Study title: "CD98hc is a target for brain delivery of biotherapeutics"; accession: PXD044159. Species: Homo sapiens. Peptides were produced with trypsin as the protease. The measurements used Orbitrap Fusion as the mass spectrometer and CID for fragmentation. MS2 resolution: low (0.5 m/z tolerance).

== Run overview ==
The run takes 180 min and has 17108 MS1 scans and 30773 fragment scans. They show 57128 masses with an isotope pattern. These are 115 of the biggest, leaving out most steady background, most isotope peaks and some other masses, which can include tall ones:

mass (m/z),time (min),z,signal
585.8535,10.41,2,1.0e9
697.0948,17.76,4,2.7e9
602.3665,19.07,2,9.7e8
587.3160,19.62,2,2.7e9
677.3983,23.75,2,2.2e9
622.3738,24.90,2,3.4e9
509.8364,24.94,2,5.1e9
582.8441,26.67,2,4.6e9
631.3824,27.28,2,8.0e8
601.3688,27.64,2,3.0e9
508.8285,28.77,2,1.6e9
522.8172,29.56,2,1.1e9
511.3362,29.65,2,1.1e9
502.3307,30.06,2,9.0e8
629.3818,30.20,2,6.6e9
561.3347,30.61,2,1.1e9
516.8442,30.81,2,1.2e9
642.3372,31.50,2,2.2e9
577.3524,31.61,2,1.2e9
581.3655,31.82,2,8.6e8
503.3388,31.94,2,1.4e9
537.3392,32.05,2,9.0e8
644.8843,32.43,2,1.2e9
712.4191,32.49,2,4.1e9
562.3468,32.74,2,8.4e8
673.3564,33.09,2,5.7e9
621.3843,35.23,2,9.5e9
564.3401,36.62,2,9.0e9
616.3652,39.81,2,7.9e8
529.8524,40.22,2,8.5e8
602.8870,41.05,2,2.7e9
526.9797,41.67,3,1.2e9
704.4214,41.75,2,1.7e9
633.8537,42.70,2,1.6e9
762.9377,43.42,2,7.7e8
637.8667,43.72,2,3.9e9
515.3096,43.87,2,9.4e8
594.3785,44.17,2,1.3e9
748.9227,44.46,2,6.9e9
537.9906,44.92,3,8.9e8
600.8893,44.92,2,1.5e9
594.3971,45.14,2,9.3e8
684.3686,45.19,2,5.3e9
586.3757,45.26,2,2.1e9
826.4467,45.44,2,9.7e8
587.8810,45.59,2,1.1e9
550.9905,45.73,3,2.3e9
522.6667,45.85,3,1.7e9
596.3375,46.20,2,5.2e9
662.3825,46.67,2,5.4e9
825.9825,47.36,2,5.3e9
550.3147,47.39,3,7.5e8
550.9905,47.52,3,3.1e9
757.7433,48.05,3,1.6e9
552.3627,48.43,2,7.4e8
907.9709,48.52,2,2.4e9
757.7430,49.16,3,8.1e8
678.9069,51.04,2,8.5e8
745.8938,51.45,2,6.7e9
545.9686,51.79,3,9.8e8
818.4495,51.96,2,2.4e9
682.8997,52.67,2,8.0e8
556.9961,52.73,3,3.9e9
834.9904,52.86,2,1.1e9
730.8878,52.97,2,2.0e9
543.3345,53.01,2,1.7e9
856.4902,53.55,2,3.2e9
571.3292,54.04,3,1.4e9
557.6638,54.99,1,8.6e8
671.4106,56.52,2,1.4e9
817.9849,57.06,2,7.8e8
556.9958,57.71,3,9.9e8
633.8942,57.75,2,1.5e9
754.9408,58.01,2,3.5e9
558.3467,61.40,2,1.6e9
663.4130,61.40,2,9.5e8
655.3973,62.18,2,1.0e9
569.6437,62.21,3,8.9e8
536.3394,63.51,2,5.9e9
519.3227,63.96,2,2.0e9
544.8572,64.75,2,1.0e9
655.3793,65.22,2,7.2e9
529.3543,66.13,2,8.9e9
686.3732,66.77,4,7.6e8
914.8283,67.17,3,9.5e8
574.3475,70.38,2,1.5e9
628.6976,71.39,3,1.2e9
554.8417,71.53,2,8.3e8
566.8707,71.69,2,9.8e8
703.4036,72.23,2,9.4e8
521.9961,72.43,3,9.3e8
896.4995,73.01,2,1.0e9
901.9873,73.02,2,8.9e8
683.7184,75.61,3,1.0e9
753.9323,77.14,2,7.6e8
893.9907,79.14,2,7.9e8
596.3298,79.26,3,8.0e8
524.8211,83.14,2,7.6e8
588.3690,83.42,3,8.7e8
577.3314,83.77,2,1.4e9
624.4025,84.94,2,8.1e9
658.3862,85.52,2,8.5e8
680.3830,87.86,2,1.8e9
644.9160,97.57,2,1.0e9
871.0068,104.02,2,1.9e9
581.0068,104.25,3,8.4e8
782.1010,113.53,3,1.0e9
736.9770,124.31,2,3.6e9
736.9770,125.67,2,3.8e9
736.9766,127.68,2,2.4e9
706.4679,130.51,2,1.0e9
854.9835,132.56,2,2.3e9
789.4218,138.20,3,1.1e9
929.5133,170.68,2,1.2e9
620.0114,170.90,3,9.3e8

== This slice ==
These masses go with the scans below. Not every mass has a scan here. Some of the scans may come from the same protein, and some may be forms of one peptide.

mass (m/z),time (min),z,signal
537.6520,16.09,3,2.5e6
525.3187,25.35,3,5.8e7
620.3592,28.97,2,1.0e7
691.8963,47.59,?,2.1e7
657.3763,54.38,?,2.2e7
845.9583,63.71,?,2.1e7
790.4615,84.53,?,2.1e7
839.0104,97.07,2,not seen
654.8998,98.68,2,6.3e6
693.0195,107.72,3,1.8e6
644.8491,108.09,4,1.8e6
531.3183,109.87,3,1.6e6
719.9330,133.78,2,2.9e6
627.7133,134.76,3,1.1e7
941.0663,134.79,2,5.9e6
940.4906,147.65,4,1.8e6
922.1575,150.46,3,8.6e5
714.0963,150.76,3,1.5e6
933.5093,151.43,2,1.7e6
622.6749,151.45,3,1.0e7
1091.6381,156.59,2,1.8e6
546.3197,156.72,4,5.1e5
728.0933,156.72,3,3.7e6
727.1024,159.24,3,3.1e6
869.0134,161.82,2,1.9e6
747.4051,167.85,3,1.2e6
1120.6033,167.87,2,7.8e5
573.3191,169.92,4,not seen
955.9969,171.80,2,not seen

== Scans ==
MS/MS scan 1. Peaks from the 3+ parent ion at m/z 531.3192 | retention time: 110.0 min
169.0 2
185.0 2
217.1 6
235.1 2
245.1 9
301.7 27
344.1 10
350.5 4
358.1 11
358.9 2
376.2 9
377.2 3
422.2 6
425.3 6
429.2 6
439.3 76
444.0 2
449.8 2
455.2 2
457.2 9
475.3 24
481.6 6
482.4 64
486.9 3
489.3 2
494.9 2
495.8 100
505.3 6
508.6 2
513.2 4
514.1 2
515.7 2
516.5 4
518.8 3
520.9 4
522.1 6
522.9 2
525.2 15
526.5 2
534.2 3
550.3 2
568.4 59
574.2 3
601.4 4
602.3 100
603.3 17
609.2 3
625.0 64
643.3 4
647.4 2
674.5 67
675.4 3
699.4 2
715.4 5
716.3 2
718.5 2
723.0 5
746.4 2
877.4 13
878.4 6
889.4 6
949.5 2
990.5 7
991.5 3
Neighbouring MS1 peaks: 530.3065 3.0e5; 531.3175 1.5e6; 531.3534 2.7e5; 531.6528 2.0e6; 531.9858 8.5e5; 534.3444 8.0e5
Plausible peptides:
1. FPVISVPHLPEK[+229.1629] - 0.99
Peak identities:
mz,ion
217.1,a2
245.1,b2
301.7,y3^2+
344.1,b3
358.1,y1-18 or y4^2+
376.2,y1
377.2,y1 M+1
429.2,a4
439.3,b8^2+
457.2,b4
475.3,y6^2+
482.4,y11^3+
495.8,b9^2+
505.3,y2
568.4,y8^2+
602.3,y3
603.3,y3 M+1
625.0,y9^2+
643.3,b6
674.5,y10^2+
715.4,y4
716.3,y4 M+1
723.0,y11^2+
877.4,b8
878.4,b8 M+1
949.5,y6
990.5,b9
991.5,b9 M+1

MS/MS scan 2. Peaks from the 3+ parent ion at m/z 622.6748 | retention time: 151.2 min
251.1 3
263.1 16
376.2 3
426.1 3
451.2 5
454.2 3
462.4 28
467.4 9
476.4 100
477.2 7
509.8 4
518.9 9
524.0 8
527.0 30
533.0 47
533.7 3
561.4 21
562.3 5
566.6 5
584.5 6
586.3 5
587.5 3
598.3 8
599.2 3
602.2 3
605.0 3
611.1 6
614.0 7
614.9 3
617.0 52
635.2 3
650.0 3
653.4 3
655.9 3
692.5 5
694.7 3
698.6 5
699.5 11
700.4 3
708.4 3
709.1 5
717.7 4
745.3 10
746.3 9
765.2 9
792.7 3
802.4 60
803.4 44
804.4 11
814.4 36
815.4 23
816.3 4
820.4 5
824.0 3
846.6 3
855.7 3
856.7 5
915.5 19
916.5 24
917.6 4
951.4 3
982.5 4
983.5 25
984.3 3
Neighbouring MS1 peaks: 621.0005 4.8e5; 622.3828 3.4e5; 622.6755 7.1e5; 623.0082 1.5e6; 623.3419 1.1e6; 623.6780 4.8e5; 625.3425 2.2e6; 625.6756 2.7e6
Plausible peptides:
1. [+229.1629]-IENIDHLGFFIYR - 0.99
Peak identities:
mz,ion
451.2,y3
467.4,b6-18^2+
476.4,b6^2+
527.0,y8^2+
533.0,b7^2+
561.4,b8^2+
586.3,b3
598.3,y4
599.2,y4 M+1
617.0,prec-18^3+
699.5,b4 or b10-18^2+
708.4,b10^2+
745.3,y5
765.2,b11^2+
802.4,y6
814.4,b5
815.4,b5 M+1
915.5,y7

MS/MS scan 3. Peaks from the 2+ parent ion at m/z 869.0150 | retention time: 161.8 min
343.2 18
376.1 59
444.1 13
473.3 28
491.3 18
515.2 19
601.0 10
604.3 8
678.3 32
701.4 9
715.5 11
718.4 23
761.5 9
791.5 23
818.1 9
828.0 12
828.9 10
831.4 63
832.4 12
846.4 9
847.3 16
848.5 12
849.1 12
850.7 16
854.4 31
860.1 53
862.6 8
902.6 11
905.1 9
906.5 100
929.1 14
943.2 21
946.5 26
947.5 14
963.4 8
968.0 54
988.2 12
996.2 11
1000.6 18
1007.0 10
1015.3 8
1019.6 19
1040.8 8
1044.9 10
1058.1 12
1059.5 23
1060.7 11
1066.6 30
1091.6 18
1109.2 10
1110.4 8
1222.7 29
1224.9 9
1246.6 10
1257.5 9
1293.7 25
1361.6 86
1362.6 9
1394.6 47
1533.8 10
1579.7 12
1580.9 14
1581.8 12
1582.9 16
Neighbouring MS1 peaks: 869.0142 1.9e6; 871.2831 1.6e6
Plausible peptides:
1. [+229.1629]-LTAYLDLNLDK[+229.1629] - 0.99
Peak identities:
mz,ion
343.2,b1
376.1,y1
444.1,b2
491.3,y2
515.2,b3
604.3,y3
678.3,b4
701.4,y4-17
718.4,y4
791.5,b5
831.4,y5
832.4,y5 M+1
860.1,prec-18^2+
906.5,b6
946.5,y6
947.5,y6 M+1
1019.6,b7
1059.5,y7
1060.7,y7 M+1
1222.7,y8
1246.6,b9
1293.7,y9
1361.6,b10
1362.6,b10 M+1
1394.6,y10

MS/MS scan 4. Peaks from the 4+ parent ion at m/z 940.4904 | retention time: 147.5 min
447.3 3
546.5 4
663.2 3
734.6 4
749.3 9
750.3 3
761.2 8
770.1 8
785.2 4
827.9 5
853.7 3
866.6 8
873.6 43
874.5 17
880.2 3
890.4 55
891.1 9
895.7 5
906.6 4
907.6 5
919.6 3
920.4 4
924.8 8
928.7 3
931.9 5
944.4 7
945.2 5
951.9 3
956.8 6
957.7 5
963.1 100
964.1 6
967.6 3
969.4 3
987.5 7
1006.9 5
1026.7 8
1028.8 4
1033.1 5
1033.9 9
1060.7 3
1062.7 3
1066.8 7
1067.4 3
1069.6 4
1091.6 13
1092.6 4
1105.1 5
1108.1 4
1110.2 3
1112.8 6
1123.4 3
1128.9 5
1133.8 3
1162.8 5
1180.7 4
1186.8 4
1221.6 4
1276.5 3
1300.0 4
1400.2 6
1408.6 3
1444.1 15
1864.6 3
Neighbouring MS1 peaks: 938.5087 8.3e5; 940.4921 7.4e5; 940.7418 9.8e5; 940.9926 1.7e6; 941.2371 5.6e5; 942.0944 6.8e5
Plausible peptides:
1. [+229.1629]-VYAADPYHHALAPAPTYGVGAMNAFAPLTDAK[+229.1629] - 0.99
Peak identities:
mz,ion
447.3,y2
734.6,b11^2+
749.3,b5
750.3,b5 M+1
770.1,b12^2+
866.6,b23^3+
873.6,y6
874.5,y6 M+1
890.4,b24^3+
944.4,y7
963.1,b26^3+
1062.7,y19^2+
1091.6,y8
1092.6,y8 M+1
1162.8,y9
1276.5,y10
1444.1,b26^2+

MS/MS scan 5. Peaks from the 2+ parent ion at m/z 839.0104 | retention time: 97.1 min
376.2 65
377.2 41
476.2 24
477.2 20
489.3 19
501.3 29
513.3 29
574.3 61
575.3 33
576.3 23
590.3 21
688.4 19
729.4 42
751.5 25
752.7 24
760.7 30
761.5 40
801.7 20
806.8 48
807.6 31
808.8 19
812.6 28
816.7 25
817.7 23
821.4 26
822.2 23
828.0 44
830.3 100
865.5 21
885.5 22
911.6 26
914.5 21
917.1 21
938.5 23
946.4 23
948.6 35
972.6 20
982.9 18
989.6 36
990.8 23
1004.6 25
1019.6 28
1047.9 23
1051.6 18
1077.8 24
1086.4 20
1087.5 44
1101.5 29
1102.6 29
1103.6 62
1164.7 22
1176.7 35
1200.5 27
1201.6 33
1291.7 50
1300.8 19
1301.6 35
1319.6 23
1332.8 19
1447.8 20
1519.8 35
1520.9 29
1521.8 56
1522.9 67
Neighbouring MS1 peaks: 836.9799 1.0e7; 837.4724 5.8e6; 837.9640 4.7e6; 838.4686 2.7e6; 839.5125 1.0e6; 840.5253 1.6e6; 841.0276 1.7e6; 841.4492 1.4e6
Plausible peptides:
1. [+229.1629]-RDVEFLAQLK[+229.1629] - 0.99
Peak identities:
mz,ion
376.2,y1
489.3,y2
501.3,b2
688.4,y4
729.4,b4
801.7,y5
830.3,prec-18^2+
948.6,y6
989.6,b6
990.8,b6 M+1
1176.7,y8
1291.7,y9
1301.6,b9

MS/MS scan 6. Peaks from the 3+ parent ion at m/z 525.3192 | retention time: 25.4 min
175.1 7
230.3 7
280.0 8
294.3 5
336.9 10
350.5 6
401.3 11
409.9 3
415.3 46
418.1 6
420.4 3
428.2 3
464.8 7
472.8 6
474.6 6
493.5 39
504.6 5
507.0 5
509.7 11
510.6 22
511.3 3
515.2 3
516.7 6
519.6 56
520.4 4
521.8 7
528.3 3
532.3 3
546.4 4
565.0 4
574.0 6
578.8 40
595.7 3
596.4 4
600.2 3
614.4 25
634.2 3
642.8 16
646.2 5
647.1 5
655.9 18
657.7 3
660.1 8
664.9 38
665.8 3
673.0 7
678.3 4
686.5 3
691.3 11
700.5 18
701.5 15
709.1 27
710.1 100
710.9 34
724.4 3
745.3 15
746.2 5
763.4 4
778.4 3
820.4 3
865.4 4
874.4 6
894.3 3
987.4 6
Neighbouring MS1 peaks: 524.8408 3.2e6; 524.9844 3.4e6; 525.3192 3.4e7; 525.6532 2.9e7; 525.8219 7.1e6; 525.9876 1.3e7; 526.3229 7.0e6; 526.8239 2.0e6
Plausible peptides:
1. [+229.1629]-K[+229.1629]IEVNNATAR - 0.99
Peak identities:
mz,ion
175.1,y1
401.3,y4-17
415.3,b3^2+
519.6,prec-18^3+
521.8,b5^2+
532.3,y5
578.8,b6^2+
614.4,b7^2+
646.2,y6
655.9,b8-18^2+
664.9,b8^2+
691.3,b9-18^2+
700.5,b2 or b9^2+
745.3,y7
746.2,y7 M+1
874.4,y8
987.4,y9

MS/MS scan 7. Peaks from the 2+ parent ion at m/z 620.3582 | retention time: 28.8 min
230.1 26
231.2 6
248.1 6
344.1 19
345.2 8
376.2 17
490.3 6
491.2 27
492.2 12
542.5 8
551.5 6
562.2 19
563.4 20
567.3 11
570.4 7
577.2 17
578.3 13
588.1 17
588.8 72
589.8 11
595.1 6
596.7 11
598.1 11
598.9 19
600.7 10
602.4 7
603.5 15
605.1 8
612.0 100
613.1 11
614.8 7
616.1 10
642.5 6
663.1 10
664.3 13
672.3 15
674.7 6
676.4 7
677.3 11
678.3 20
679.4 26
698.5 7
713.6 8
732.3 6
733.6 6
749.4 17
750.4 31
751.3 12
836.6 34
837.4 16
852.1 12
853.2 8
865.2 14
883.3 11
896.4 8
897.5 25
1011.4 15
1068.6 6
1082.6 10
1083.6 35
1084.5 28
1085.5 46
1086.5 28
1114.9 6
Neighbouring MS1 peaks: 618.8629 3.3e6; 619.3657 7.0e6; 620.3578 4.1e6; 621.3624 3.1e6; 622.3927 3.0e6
Plausible peptides:
1. [+229.1629]-NFATSNK[+229.1629] - 0.99
Peak identities:
mz,ion
344.1,b1
376.2,y1
490.3,y2
491.2,b2
562.2,b3
577.2,y3
678.3,y4
749.4,y5
750.4,b5
751.3,b5 M+1
896.4,y6

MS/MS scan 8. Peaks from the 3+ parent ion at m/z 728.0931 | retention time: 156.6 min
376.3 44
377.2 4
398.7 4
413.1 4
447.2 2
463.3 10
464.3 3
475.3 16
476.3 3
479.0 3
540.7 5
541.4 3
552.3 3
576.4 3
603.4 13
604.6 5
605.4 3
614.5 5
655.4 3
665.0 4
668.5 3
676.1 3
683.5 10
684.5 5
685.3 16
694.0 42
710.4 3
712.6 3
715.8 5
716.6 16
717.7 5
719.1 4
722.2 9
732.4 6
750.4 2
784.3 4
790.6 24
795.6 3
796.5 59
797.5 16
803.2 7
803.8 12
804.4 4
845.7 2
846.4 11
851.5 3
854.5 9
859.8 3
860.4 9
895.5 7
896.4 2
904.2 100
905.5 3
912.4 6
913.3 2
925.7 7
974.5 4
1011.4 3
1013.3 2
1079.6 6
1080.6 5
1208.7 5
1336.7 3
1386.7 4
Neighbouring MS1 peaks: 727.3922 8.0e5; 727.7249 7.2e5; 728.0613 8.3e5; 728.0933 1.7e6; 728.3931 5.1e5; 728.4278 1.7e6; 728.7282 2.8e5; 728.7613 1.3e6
Plausible peptides:
1. [+229.1629]-IVQILPWEQNEQVK[+229.1629] - 0.99
Peak identities:
mz,ion
376.3,y1
377.2,y1 M+1
475.3,y2
476.3,y2 M+1
603.4,y3
655.4,a4
683.5,b4
684.5,b4 M+1
685.3,y9-17^2+ or y9-18^2+
694.0,y9^2+
722.2,prec-18^3+
732.4,y4
750.4,y10^2+
790.6,b11^2+
796.5,b5
797.5,b5 M+1
846.4,y5
854.5,b12^2+
904.2,b13^2+
974.5,y6
1079.6,b7
1080.6,b7 M+1
1208.7,b8
1336.7,b9
1386.7,y9

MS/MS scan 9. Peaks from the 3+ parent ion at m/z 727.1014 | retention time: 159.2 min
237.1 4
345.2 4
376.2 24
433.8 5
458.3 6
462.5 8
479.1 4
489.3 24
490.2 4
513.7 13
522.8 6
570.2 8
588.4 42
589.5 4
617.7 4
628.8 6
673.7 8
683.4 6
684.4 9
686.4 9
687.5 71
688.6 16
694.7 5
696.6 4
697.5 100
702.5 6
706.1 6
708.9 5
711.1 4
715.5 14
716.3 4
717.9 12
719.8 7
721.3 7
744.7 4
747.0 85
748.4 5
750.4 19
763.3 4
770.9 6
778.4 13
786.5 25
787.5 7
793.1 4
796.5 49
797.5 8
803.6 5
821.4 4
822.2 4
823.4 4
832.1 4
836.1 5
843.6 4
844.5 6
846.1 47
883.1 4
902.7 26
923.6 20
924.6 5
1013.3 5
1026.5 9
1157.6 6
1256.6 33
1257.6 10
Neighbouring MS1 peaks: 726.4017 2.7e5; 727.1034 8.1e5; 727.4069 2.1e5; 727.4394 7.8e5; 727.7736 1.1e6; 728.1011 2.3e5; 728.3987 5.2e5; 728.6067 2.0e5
Plausible peptides:
1. [+229.1629]-DLPEC[+57.0215]ISLVHVVVLK[+229.1629] - 0.99
Peak identities:
mz,ion
345.2,b1
376.2,y1
458.3,b2
462.5,y6^2+
489.3,y2
490.2,y2 M+1
513.7,b7-18^2+
522.8,b7^2+
588.4,y3
589.5,y3 M+1
628.8,b9^2+
684.4,b4
687.5,y4
688.6,y4 M+1
697.5,b10^2+
747.0,b11^2+
748.4,y11^2+
786.5,y5
796.5,b12^2+
844.5,b5
846.1,b13^2+
902.7,b14^2+
923.6,y6
924.6,y6 M+1
1026.5,b7-18
1157.6,b8
1256.6,b9
1257.6,b9 M+1

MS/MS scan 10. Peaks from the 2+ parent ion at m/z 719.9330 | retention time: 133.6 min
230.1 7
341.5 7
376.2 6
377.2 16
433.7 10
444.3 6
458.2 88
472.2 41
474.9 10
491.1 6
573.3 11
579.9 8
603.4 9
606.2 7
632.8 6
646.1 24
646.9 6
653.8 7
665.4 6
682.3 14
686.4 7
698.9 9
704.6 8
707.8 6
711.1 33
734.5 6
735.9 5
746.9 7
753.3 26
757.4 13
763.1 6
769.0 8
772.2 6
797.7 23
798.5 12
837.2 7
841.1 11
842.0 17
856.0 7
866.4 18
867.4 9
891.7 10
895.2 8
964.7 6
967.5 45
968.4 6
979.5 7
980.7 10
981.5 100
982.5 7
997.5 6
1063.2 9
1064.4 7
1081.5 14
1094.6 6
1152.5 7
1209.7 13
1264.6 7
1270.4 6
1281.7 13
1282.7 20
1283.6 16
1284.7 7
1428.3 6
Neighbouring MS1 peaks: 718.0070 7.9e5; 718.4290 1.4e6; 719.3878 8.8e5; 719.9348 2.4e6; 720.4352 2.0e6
Plausible peptides:
1. [+229.1629]-GANPLAIDLLGR - 0.99
Peak identities:
mz,ion
444.3,a3
458.2,y4
472.2,b3
573.3,y5
665.4,b5-17
682.3,b5
686.4,y6
711.1,prec-18^2+
753.3,b6
757.4,y7
866.4,b7
867.4,b7 M+1
967.5,y9
968.4,y9 M+1
981.5,b8
982.5,b8 M+1
1081.5,y10
1094.6,b9
1152.5,y11
1264.6,b11

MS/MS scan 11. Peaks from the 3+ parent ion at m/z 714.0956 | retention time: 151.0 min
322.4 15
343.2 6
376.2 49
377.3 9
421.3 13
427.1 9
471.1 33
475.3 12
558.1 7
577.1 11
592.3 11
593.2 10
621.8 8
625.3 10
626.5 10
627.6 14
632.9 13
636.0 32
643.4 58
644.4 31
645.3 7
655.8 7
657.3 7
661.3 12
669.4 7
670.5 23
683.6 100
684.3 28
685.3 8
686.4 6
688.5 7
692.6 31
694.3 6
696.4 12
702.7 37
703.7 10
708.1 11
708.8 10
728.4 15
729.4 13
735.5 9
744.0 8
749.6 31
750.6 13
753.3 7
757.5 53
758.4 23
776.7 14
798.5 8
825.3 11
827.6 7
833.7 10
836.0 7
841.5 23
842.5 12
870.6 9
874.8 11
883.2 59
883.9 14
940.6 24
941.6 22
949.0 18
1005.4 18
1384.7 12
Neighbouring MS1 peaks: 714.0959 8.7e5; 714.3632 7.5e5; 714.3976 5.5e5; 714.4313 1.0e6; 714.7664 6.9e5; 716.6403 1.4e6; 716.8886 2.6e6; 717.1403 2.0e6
Plausible peptides:
1. [+229.1629]-ASVQLLVQDSLNPAVK[+229.1629] - 0.99
Peak identities:
mz,ion
322.4,y4^2+
376.2,y1
377.3,y1 M+1
475.3,y2
636.0,b10^2+
643.4,y4
644.4,y4 M+1
683.6,b11-18^2+
692.6,b11^2+
708.1,prec-18^3+
728.4,b5
749.6,b12^2+
757.5,y5
758.4,y5 M+1
827.6,y13^2+
833.7,b14^2+
841.5,b6
842.5,b6 M+1
870.6,y6
883.2,b15^2+
940.6,b7

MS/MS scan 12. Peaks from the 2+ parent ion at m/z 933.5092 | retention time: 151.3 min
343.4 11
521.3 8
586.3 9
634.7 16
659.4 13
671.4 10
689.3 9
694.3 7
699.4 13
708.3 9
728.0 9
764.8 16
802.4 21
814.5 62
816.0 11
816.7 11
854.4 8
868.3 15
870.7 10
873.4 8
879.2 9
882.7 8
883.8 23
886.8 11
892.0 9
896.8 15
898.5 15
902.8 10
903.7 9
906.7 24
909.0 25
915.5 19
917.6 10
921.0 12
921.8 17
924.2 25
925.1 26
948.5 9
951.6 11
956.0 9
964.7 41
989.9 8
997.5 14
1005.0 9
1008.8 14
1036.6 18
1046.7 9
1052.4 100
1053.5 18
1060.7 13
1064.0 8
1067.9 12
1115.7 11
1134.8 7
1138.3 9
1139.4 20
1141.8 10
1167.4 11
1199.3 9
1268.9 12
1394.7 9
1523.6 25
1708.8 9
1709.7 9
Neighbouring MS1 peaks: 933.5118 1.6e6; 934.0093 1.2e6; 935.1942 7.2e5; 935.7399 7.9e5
The same neutral mass as scan 2, in a different charge state and at about the same time. The peaks in common include that scan's b3, b5, b10^2+, y6 and y7.
Plausible peptides:
1. [+229.1629]-IENIDHLGFFIYR - 0.99
Peak identities:
mz,ion
586.3,b3
671.4,a4
699.4,b4
708.3,b10^2+
802.4,y6
814.5,b5
898.5,y7-17
915.5,y7
951.6,b6
1036.6,a7
1052.4,y8
1053.5,y8 M+1
1167.4,y9
1394.7,y11
1523.6,y12

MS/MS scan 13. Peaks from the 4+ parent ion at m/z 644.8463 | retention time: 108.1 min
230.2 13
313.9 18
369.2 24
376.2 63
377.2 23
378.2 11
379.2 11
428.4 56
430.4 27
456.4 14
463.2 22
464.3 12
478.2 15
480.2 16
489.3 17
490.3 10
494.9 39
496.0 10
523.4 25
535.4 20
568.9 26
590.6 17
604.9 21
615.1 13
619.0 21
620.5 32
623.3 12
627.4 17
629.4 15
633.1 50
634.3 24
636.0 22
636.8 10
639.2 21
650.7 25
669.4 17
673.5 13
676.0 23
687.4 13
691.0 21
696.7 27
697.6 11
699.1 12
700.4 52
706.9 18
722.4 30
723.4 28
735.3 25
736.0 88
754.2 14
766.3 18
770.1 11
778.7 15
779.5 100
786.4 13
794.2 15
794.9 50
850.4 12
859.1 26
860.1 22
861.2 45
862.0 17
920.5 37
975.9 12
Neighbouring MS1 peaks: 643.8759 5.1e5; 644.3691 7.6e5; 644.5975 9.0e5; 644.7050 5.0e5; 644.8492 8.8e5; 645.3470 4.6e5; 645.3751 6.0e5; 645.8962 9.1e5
Plausible peptides: no reliable match

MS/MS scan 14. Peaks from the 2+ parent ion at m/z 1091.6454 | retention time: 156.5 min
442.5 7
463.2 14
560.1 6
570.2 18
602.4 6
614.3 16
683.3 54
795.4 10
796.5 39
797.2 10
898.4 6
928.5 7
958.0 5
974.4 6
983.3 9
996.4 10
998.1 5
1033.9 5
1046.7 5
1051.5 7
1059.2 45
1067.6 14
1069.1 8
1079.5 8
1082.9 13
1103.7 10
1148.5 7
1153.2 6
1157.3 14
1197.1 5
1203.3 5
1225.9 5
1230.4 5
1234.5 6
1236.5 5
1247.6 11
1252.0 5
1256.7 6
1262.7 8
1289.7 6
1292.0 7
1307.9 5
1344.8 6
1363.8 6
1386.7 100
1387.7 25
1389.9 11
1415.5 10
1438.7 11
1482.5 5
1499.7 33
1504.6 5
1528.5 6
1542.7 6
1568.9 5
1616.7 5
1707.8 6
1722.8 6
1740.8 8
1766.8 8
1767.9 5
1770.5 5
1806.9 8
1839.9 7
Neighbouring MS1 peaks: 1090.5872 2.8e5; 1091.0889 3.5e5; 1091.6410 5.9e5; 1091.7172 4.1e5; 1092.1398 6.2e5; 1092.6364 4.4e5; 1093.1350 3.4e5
Same neutral mass as scan 8, at another charge and at about the same time. Recurring here: that scan's b4, b5, b7, y6 and y9.
Plausible peptides:
1. [+229.1629]-IVQILPWEQNEQVK[+229.1629] - 0.90
Peak identities:
mz,ion
570.2,b3
683.3,b4
796.5,b5
974.4,y6
1079.5,b7
1103.7,y7
1289.7,y8
1386.7,y9
1387.7,y9 M+1
1499.7,y10
1707.8,b12
1722.8,y12-18
1740.8,y12
1806.9,b13
1839.9,y13

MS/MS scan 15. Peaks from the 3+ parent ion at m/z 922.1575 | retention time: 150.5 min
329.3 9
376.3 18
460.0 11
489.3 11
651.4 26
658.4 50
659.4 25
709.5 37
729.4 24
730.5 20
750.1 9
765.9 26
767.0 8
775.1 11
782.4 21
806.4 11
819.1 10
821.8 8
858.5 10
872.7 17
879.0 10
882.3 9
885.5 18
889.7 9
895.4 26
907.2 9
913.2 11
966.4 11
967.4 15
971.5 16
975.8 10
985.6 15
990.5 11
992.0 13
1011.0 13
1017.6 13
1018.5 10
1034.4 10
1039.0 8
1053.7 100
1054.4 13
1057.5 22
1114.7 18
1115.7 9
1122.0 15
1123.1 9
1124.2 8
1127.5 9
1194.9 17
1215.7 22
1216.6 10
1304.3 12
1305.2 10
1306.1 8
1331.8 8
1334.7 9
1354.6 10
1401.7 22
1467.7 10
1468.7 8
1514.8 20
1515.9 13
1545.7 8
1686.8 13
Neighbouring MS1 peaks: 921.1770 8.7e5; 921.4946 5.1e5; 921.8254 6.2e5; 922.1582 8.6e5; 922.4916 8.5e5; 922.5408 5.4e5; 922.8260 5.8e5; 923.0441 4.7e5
Plausible peptides:
1. [+229.1629]-ELSLAAAQNGFVDSAAAHMGAFK[+229.1629] - 0.99
Peak identities:
mz,ion
376.3,y1
651.4,y4
782.4,y5
879.0,b16-18^2+
885.5,b7
985.6,a8
990.5,y7
992.0,b18^2+
1057.5,b19^2+
1122.0,b21^2+
1127.5,b9
1331.8,b11
1334.7,y11
1545.7,b13

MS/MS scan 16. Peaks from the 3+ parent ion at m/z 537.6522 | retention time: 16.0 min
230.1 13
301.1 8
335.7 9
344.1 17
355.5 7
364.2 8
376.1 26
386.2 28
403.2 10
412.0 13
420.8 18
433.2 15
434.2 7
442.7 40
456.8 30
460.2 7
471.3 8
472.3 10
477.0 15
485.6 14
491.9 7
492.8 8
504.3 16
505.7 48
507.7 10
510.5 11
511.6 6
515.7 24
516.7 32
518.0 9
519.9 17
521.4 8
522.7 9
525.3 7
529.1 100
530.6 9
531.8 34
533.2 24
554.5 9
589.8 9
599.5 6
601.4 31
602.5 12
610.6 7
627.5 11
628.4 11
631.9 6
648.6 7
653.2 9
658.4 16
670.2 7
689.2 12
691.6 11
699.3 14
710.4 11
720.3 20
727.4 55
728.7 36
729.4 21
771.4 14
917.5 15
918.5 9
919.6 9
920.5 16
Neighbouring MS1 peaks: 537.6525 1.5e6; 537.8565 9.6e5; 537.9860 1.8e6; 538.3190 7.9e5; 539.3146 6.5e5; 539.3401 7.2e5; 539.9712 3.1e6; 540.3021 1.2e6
Plausible peptides: unassigned

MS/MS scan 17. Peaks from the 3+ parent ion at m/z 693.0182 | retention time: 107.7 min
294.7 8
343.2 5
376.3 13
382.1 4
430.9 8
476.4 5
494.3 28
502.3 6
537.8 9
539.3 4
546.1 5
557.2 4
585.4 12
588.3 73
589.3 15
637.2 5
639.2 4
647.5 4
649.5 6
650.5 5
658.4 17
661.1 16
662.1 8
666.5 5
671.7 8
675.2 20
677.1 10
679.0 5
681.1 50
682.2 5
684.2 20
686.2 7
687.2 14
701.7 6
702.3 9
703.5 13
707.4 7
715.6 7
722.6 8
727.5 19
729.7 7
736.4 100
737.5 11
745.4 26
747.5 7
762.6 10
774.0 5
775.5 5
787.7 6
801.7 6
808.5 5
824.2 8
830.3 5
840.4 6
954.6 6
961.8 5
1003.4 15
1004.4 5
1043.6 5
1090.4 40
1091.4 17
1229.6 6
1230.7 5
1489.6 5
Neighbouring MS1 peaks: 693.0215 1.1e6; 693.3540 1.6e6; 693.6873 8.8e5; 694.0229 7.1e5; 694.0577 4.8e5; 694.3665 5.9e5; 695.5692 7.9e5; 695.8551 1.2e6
Plausible peptides:
1. [+229.1629]-WNFYYSPQSSPDK[+229.1629] - 0.99
Peak identities:
mz,ion
294.7,y3^2+
376.3,y1
494.3,y7^2+
537.8,y8^2+
585.4,b7-18^2+
588.3,y3
589.3,y3 M+1
658.4,b8^2+
675.2,y4
677.1,b3
687.2,prec-18^3+
702.3,b9^2+
736.4,b10-18^2+
745.4,b10^2+ or y5-17
762.6,y5
840.4,b4
1003.4,b5
1004.4,b5 M+1
1090.4,b6
1091.4,b6 M+1
1489.6,b10

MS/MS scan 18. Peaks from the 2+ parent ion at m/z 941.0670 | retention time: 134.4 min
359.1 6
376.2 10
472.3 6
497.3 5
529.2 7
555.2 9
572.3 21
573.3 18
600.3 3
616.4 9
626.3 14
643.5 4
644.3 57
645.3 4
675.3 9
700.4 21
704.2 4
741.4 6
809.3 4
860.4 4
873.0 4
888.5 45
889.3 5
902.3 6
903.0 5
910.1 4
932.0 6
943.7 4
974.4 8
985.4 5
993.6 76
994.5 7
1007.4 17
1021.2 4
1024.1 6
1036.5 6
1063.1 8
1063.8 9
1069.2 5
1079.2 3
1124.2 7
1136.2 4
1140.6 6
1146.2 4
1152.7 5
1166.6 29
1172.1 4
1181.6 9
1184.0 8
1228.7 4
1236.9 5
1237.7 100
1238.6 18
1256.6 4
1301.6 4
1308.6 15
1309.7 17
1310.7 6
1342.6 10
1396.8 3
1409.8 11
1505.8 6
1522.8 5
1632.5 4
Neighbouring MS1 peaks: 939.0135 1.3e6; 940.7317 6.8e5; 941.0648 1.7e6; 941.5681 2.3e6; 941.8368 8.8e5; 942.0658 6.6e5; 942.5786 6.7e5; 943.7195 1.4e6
Plausible peptides:
1. [+229.1629]-ELTAPFPPVGAPVK[+229.1629] - 0.99
Peak identities:
mz,ion
359.1,b1
376.2,y1
472.3,b2
497.3,y8^2+
555.2,b3-18
572.3,y3
573.3,b3
616.4,a4
626.3,b4-18
644.3,b4
645.3,b4 M+1
700.4,y5
741.4,b5
860.4,a6
888.5,b6
889.3,b6 M+1
932.0,prec-18^2+
985.4,b7
993.6,y8
994.5,y8 M+1
1140.6,y9
1181.6,b9
1237.7,y10
1308.6,y11
1309.7,b11
1310.7,b11 M+1
1409.8,y12
1522.8,y13

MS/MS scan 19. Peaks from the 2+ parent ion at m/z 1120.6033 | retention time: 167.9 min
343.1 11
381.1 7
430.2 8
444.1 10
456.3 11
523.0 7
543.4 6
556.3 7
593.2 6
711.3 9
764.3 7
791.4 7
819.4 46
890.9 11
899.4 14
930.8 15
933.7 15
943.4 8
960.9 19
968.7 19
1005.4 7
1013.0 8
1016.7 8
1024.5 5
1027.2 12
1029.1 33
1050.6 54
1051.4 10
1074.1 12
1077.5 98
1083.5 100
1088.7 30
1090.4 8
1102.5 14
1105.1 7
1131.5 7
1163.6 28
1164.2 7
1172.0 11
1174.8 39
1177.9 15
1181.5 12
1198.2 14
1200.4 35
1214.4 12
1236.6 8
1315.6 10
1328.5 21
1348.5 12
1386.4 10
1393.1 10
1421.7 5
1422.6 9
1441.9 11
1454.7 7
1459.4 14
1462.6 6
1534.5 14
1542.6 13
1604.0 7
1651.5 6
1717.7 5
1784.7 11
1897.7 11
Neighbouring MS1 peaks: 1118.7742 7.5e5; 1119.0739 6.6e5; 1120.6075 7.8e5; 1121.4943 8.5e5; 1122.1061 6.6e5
Plausible peptides:
1. [+229.1629]-LISYLAC[+57.0215]IPSEEVC[+57.0215]K[+229.1629] - 0.98
Peak identities:
mz,ion
343.1,b1
456.3,b2
543.4,b3
711.3,y10^2+
764.3,y4
791.4,a5
819.4,b5
1050.6,b7
1051.4,b7 M+1
1077.5,y7
1163.6,b8
1421.7,y10
1534.5,y11
1784.7,y13
1897.7,y14

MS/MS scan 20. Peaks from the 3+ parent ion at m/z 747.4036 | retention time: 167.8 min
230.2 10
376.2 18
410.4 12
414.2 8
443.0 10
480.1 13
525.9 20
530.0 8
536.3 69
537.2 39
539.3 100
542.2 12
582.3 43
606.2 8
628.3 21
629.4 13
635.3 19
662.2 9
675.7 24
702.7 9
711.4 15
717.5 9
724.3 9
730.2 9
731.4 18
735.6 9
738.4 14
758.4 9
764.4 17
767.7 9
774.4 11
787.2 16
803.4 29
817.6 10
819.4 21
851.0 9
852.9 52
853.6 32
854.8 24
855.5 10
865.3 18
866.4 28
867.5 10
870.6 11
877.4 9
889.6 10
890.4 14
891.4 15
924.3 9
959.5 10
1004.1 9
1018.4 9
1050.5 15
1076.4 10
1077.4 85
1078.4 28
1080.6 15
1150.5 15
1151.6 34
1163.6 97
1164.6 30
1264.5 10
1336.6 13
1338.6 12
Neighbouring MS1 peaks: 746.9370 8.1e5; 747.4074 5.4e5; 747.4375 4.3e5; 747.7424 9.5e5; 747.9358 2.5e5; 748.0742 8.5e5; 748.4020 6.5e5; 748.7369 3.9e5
Same neutral mass as scan 19, in a different charge state and at about the same time. Recurring here: that scan's b5, b7, b8, y4, y7 and y10^2+.
Plausible peptides:
1. [+229.1629]-LISYLAC[+57.0215]IPSEEVC[+57.0215]K[+229.1629] - 0.99
Peak identities:
mz,ion
376.2,y1
525.9,b7^2+
536.3,y2
539.3,y7^2+
582.3,b8^2+
635.3,y3
675.7,y9^2+
711.4,y10^2+
764.4,y4
803.4,b12^2+
819.4,b5
852.9,b13^2+
890.4,b6
1050.5,b7
1077.4,y7
1078.4,y7 M+1
1163.6,b8
1164.6,b8 M+1

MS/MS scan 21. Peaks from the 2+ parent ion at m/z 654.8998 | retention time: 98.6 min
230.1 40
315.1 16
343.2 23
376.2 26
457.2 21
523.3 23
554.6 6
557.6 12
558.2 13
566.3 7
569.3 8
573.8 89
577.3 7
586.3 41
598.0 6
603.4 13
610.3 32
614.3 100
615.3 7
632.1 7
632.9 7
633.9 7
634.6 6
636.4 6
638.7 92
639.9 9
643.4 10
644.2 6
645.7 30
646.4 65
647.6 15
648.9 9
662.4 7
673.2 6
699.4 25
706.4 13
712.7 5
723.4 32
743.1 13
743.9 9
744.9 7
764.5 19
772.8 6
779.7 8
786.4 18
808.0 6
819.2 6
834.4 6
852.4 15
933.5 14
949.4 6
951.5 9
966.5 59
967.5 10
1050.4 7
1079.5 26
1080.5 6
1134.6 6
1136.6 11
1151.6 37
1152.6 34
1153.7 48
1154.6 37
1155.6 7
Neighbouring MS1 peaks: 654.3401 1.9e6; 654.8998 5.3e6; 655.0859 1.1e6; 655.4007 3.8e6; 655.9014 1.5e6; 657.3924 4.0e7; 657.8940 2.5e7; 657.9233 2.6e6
Plausible peptides:
1. [+229.1629]-LNELSFK[+229.1629] - 0.95
Peak identities:
mz,ion
315.1,a1
343.2,b1
376.2,y1
457.2,b2
523.3,y2
558.2,a3
569.3,b3-17
586.3,b3
610.3,y3
645.7,prec-18^2+
699.4,b4
706.4,y4-17
723.4,y4
786.4,b5
834.4,y5-18
852.4,y5
933.5,b6
949.4,y6-17
966.5,y6
967.5,y6 M+1

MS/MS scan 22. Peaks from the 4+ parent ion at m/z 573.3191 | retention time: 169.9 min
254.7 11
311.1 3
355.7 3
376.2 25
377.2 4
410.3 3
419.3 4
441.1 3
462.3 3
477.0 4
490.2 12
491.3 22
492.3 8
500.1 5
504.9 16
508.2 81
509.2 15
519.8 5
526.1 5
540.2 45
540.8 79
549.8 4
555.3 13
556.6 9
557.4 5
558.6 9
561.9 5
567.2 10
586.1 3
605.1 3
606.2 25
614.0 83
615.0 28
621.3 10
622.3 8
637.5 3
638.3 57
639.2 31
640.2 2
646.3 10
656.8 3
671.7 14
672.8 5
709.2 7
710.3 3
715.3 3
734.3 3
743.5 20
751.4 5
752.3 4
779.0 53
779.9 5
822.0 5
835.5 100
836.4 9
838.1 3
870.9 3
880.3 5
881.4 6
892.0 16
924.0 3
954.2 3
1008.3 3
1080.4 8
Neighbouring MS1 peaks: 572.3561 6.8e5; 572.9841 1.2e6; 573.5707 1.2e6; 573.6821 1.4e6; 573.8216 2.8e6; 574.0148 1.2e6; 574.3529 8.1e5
Plausible peptides:
1. [+229.1629]-LQDEFHPFIEALLPHVR - 0.99
Peak identities:
mz,ion
254.7,y4^2+
490.2,y4-18
491.3,y4-17 or b6-18^2+
508.2,y4
509.2,y4 M+1
621.3,y5
646.3,y11^2+
715.3,b4
743.5,b10^2+
779.0,b11^2+
835.5,b12^2+
892.0,b13^2+

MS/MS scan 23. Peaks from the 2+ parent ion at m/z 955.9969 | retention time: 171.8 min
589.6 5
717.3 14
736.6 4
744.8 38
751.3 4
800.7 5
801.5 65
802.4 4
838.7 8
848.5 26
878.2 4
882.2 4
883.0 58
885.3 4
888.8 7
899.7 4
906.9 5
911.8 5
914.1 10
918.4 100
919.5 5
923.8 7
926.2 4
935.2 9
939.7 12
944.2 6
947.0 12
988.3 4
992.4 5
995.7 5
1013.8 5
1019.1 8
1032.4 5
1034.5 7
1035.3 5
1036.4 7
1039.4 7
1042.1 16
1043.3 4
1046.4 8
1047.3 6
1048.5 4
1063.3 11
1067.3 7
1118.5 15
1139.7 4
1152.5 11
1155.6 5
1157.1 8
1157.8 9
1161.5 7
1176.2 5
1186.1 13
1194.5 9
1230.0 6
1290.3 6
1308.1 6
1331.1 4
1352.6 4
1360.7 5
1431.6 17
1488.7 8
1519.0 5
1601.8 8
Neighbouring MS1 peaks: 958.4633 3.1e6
Plausible peptides:
1. [+229.1629]-VFLQMPSEQAAGLYAG - 0.99
Peak identities:
mz,ion
717.3,b4
848.5,b5
947.0,prec-18^2+
1032.4,b7
1046.4,y11-17
1047.3,y11-17 M+1
1063.3,y11
1161.5,b8
1194.5,y12
1360.7,b10
1431.6,b11
1488.7,b12
1601.8,b13

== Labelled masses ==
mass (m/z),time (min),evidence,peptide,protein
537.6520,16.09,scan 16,unknown,-
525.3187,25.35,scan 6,[+229.1629]-K[+229.1629]IEVNNATAR,RBFOX1 (or a close relative)
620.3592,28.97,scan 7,[+229.1629]-NFATSNK[+229.1629],APOB
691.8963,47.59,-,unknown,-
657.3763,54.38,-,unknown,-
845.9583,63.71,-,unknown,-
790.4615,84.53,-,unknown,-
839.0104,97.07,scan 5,[+229.1629]-RDVEFLAQLK[+229.1629],PIP4K2B
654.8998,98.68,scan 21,[+229.1629]-LNELSFK[+229.1629],APOB (or a close relative)
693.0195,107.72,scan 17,[+229.1629]-WNFYYSPQSSPDK[+229.1629],APOB
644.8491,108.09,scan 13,unknown,-
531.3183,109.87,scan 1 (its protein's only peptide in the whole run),FPVISVPHLPEK[+229.1629],SNX18 (rests on one peptide)
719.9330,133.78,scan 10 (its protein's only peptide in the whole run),[+229.1629]-GANPLAIDLLGR,MAPK11 (rests on one peptide)
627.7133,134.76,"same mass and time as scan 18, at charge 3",[+229.1629]-ELTAPFPPVGAPVK[+229.1629],COL8A1
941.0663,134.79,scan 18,[+229.1629]-ELTAPFPPVGAPVK[+229.1629],COL8A1
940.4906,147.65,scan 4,[+229.1629]-VYAADPYHHALAPAPTYGVGAMNAFAPLTDAK[+229.1629],RBFOX1
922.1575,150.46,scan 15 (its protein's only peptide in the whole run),[+229.1629]-ELSLAAAQNGFVDSAAAHMGAFK[+229.1629],ZIC2 (rests on one peptide)
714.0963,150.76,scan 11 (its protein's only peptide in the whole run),[+229.1629]-ASVQLLVQDSLNPAVK[+229.1629],ITGA2B (rests on one peptide)
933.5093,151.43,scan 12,[+229.1629]-IENIDHLGFFIYR,ITM2B
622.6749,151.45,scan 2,[+229.1629]-IENIDHLGFFIYR,ITM2B
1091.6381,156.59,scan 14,[+229.1629]-IVQILPWEQNEQVK[+229.1629],APOB
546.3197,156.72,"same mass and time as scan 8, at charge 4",[+229.1629]-IVQILPWEQNEQVK[+229.1629],APOB
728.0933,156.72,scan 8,[+229.1629]-IVQILPWEQNEQVK[+229.1629],APOB
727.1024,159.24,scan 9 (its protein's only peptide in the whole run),[+229.1629]-DLPEC[+57.0215]ISLVHVVVLK[+229.1629],ARHGEF33 (rests on one peptide)
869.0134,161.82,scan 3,[+229.1629]-LTAYLDLNLDK[+229.1629],ITM2B
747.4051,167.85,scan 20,[+229.1629]-LISYLAC[+57.0215]IPSEEVC[+57.0215]K[+229.1629],TRIO
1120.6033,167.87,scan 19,[+229.1629]-LISYLAC[+57.0215]IPSEEVC[+57.0215]K[+229.1629],TRIO
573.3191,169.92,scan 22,[+229.1629]-LQDEFHPFIEALLPHVR,NFIX
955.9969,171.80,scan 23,[+229.1629]-VFLQMPSEQAAGLYAG,COL8A1

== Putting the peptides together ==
- Scans 2, 3 and 12: 2 peptides of Integral membrane protein 2B (ITM2B, Q9Y287). These scans cover residues 153-163 and 209-221 of its 266 residues.
- Scans 4 and 6: 2 peptides of RNA binding protein fox-1 homolog 1 (RBFOX1, Q9NWB1). These scans cover residues 185-194 and 336-367 of its 397 residues. 1 of the peptides could also come from a close relative.
- Scans 7, 8, 14, 17 and 21: 4 peptides of Apolipoprotein B-100 (APOB, P04114). These scans cover residues 577-590, 1580-1586, 2404-2410 and 4022-4034 of its 4563 residues. 1 of the peptides could also come from a close relative.
- Scans 18 and 23: 2 peptides of Collagen alpha-1(VIII) chain (COL8A1, P27658). These scans cover residues 621-634 and 714-729 of its 744 residues.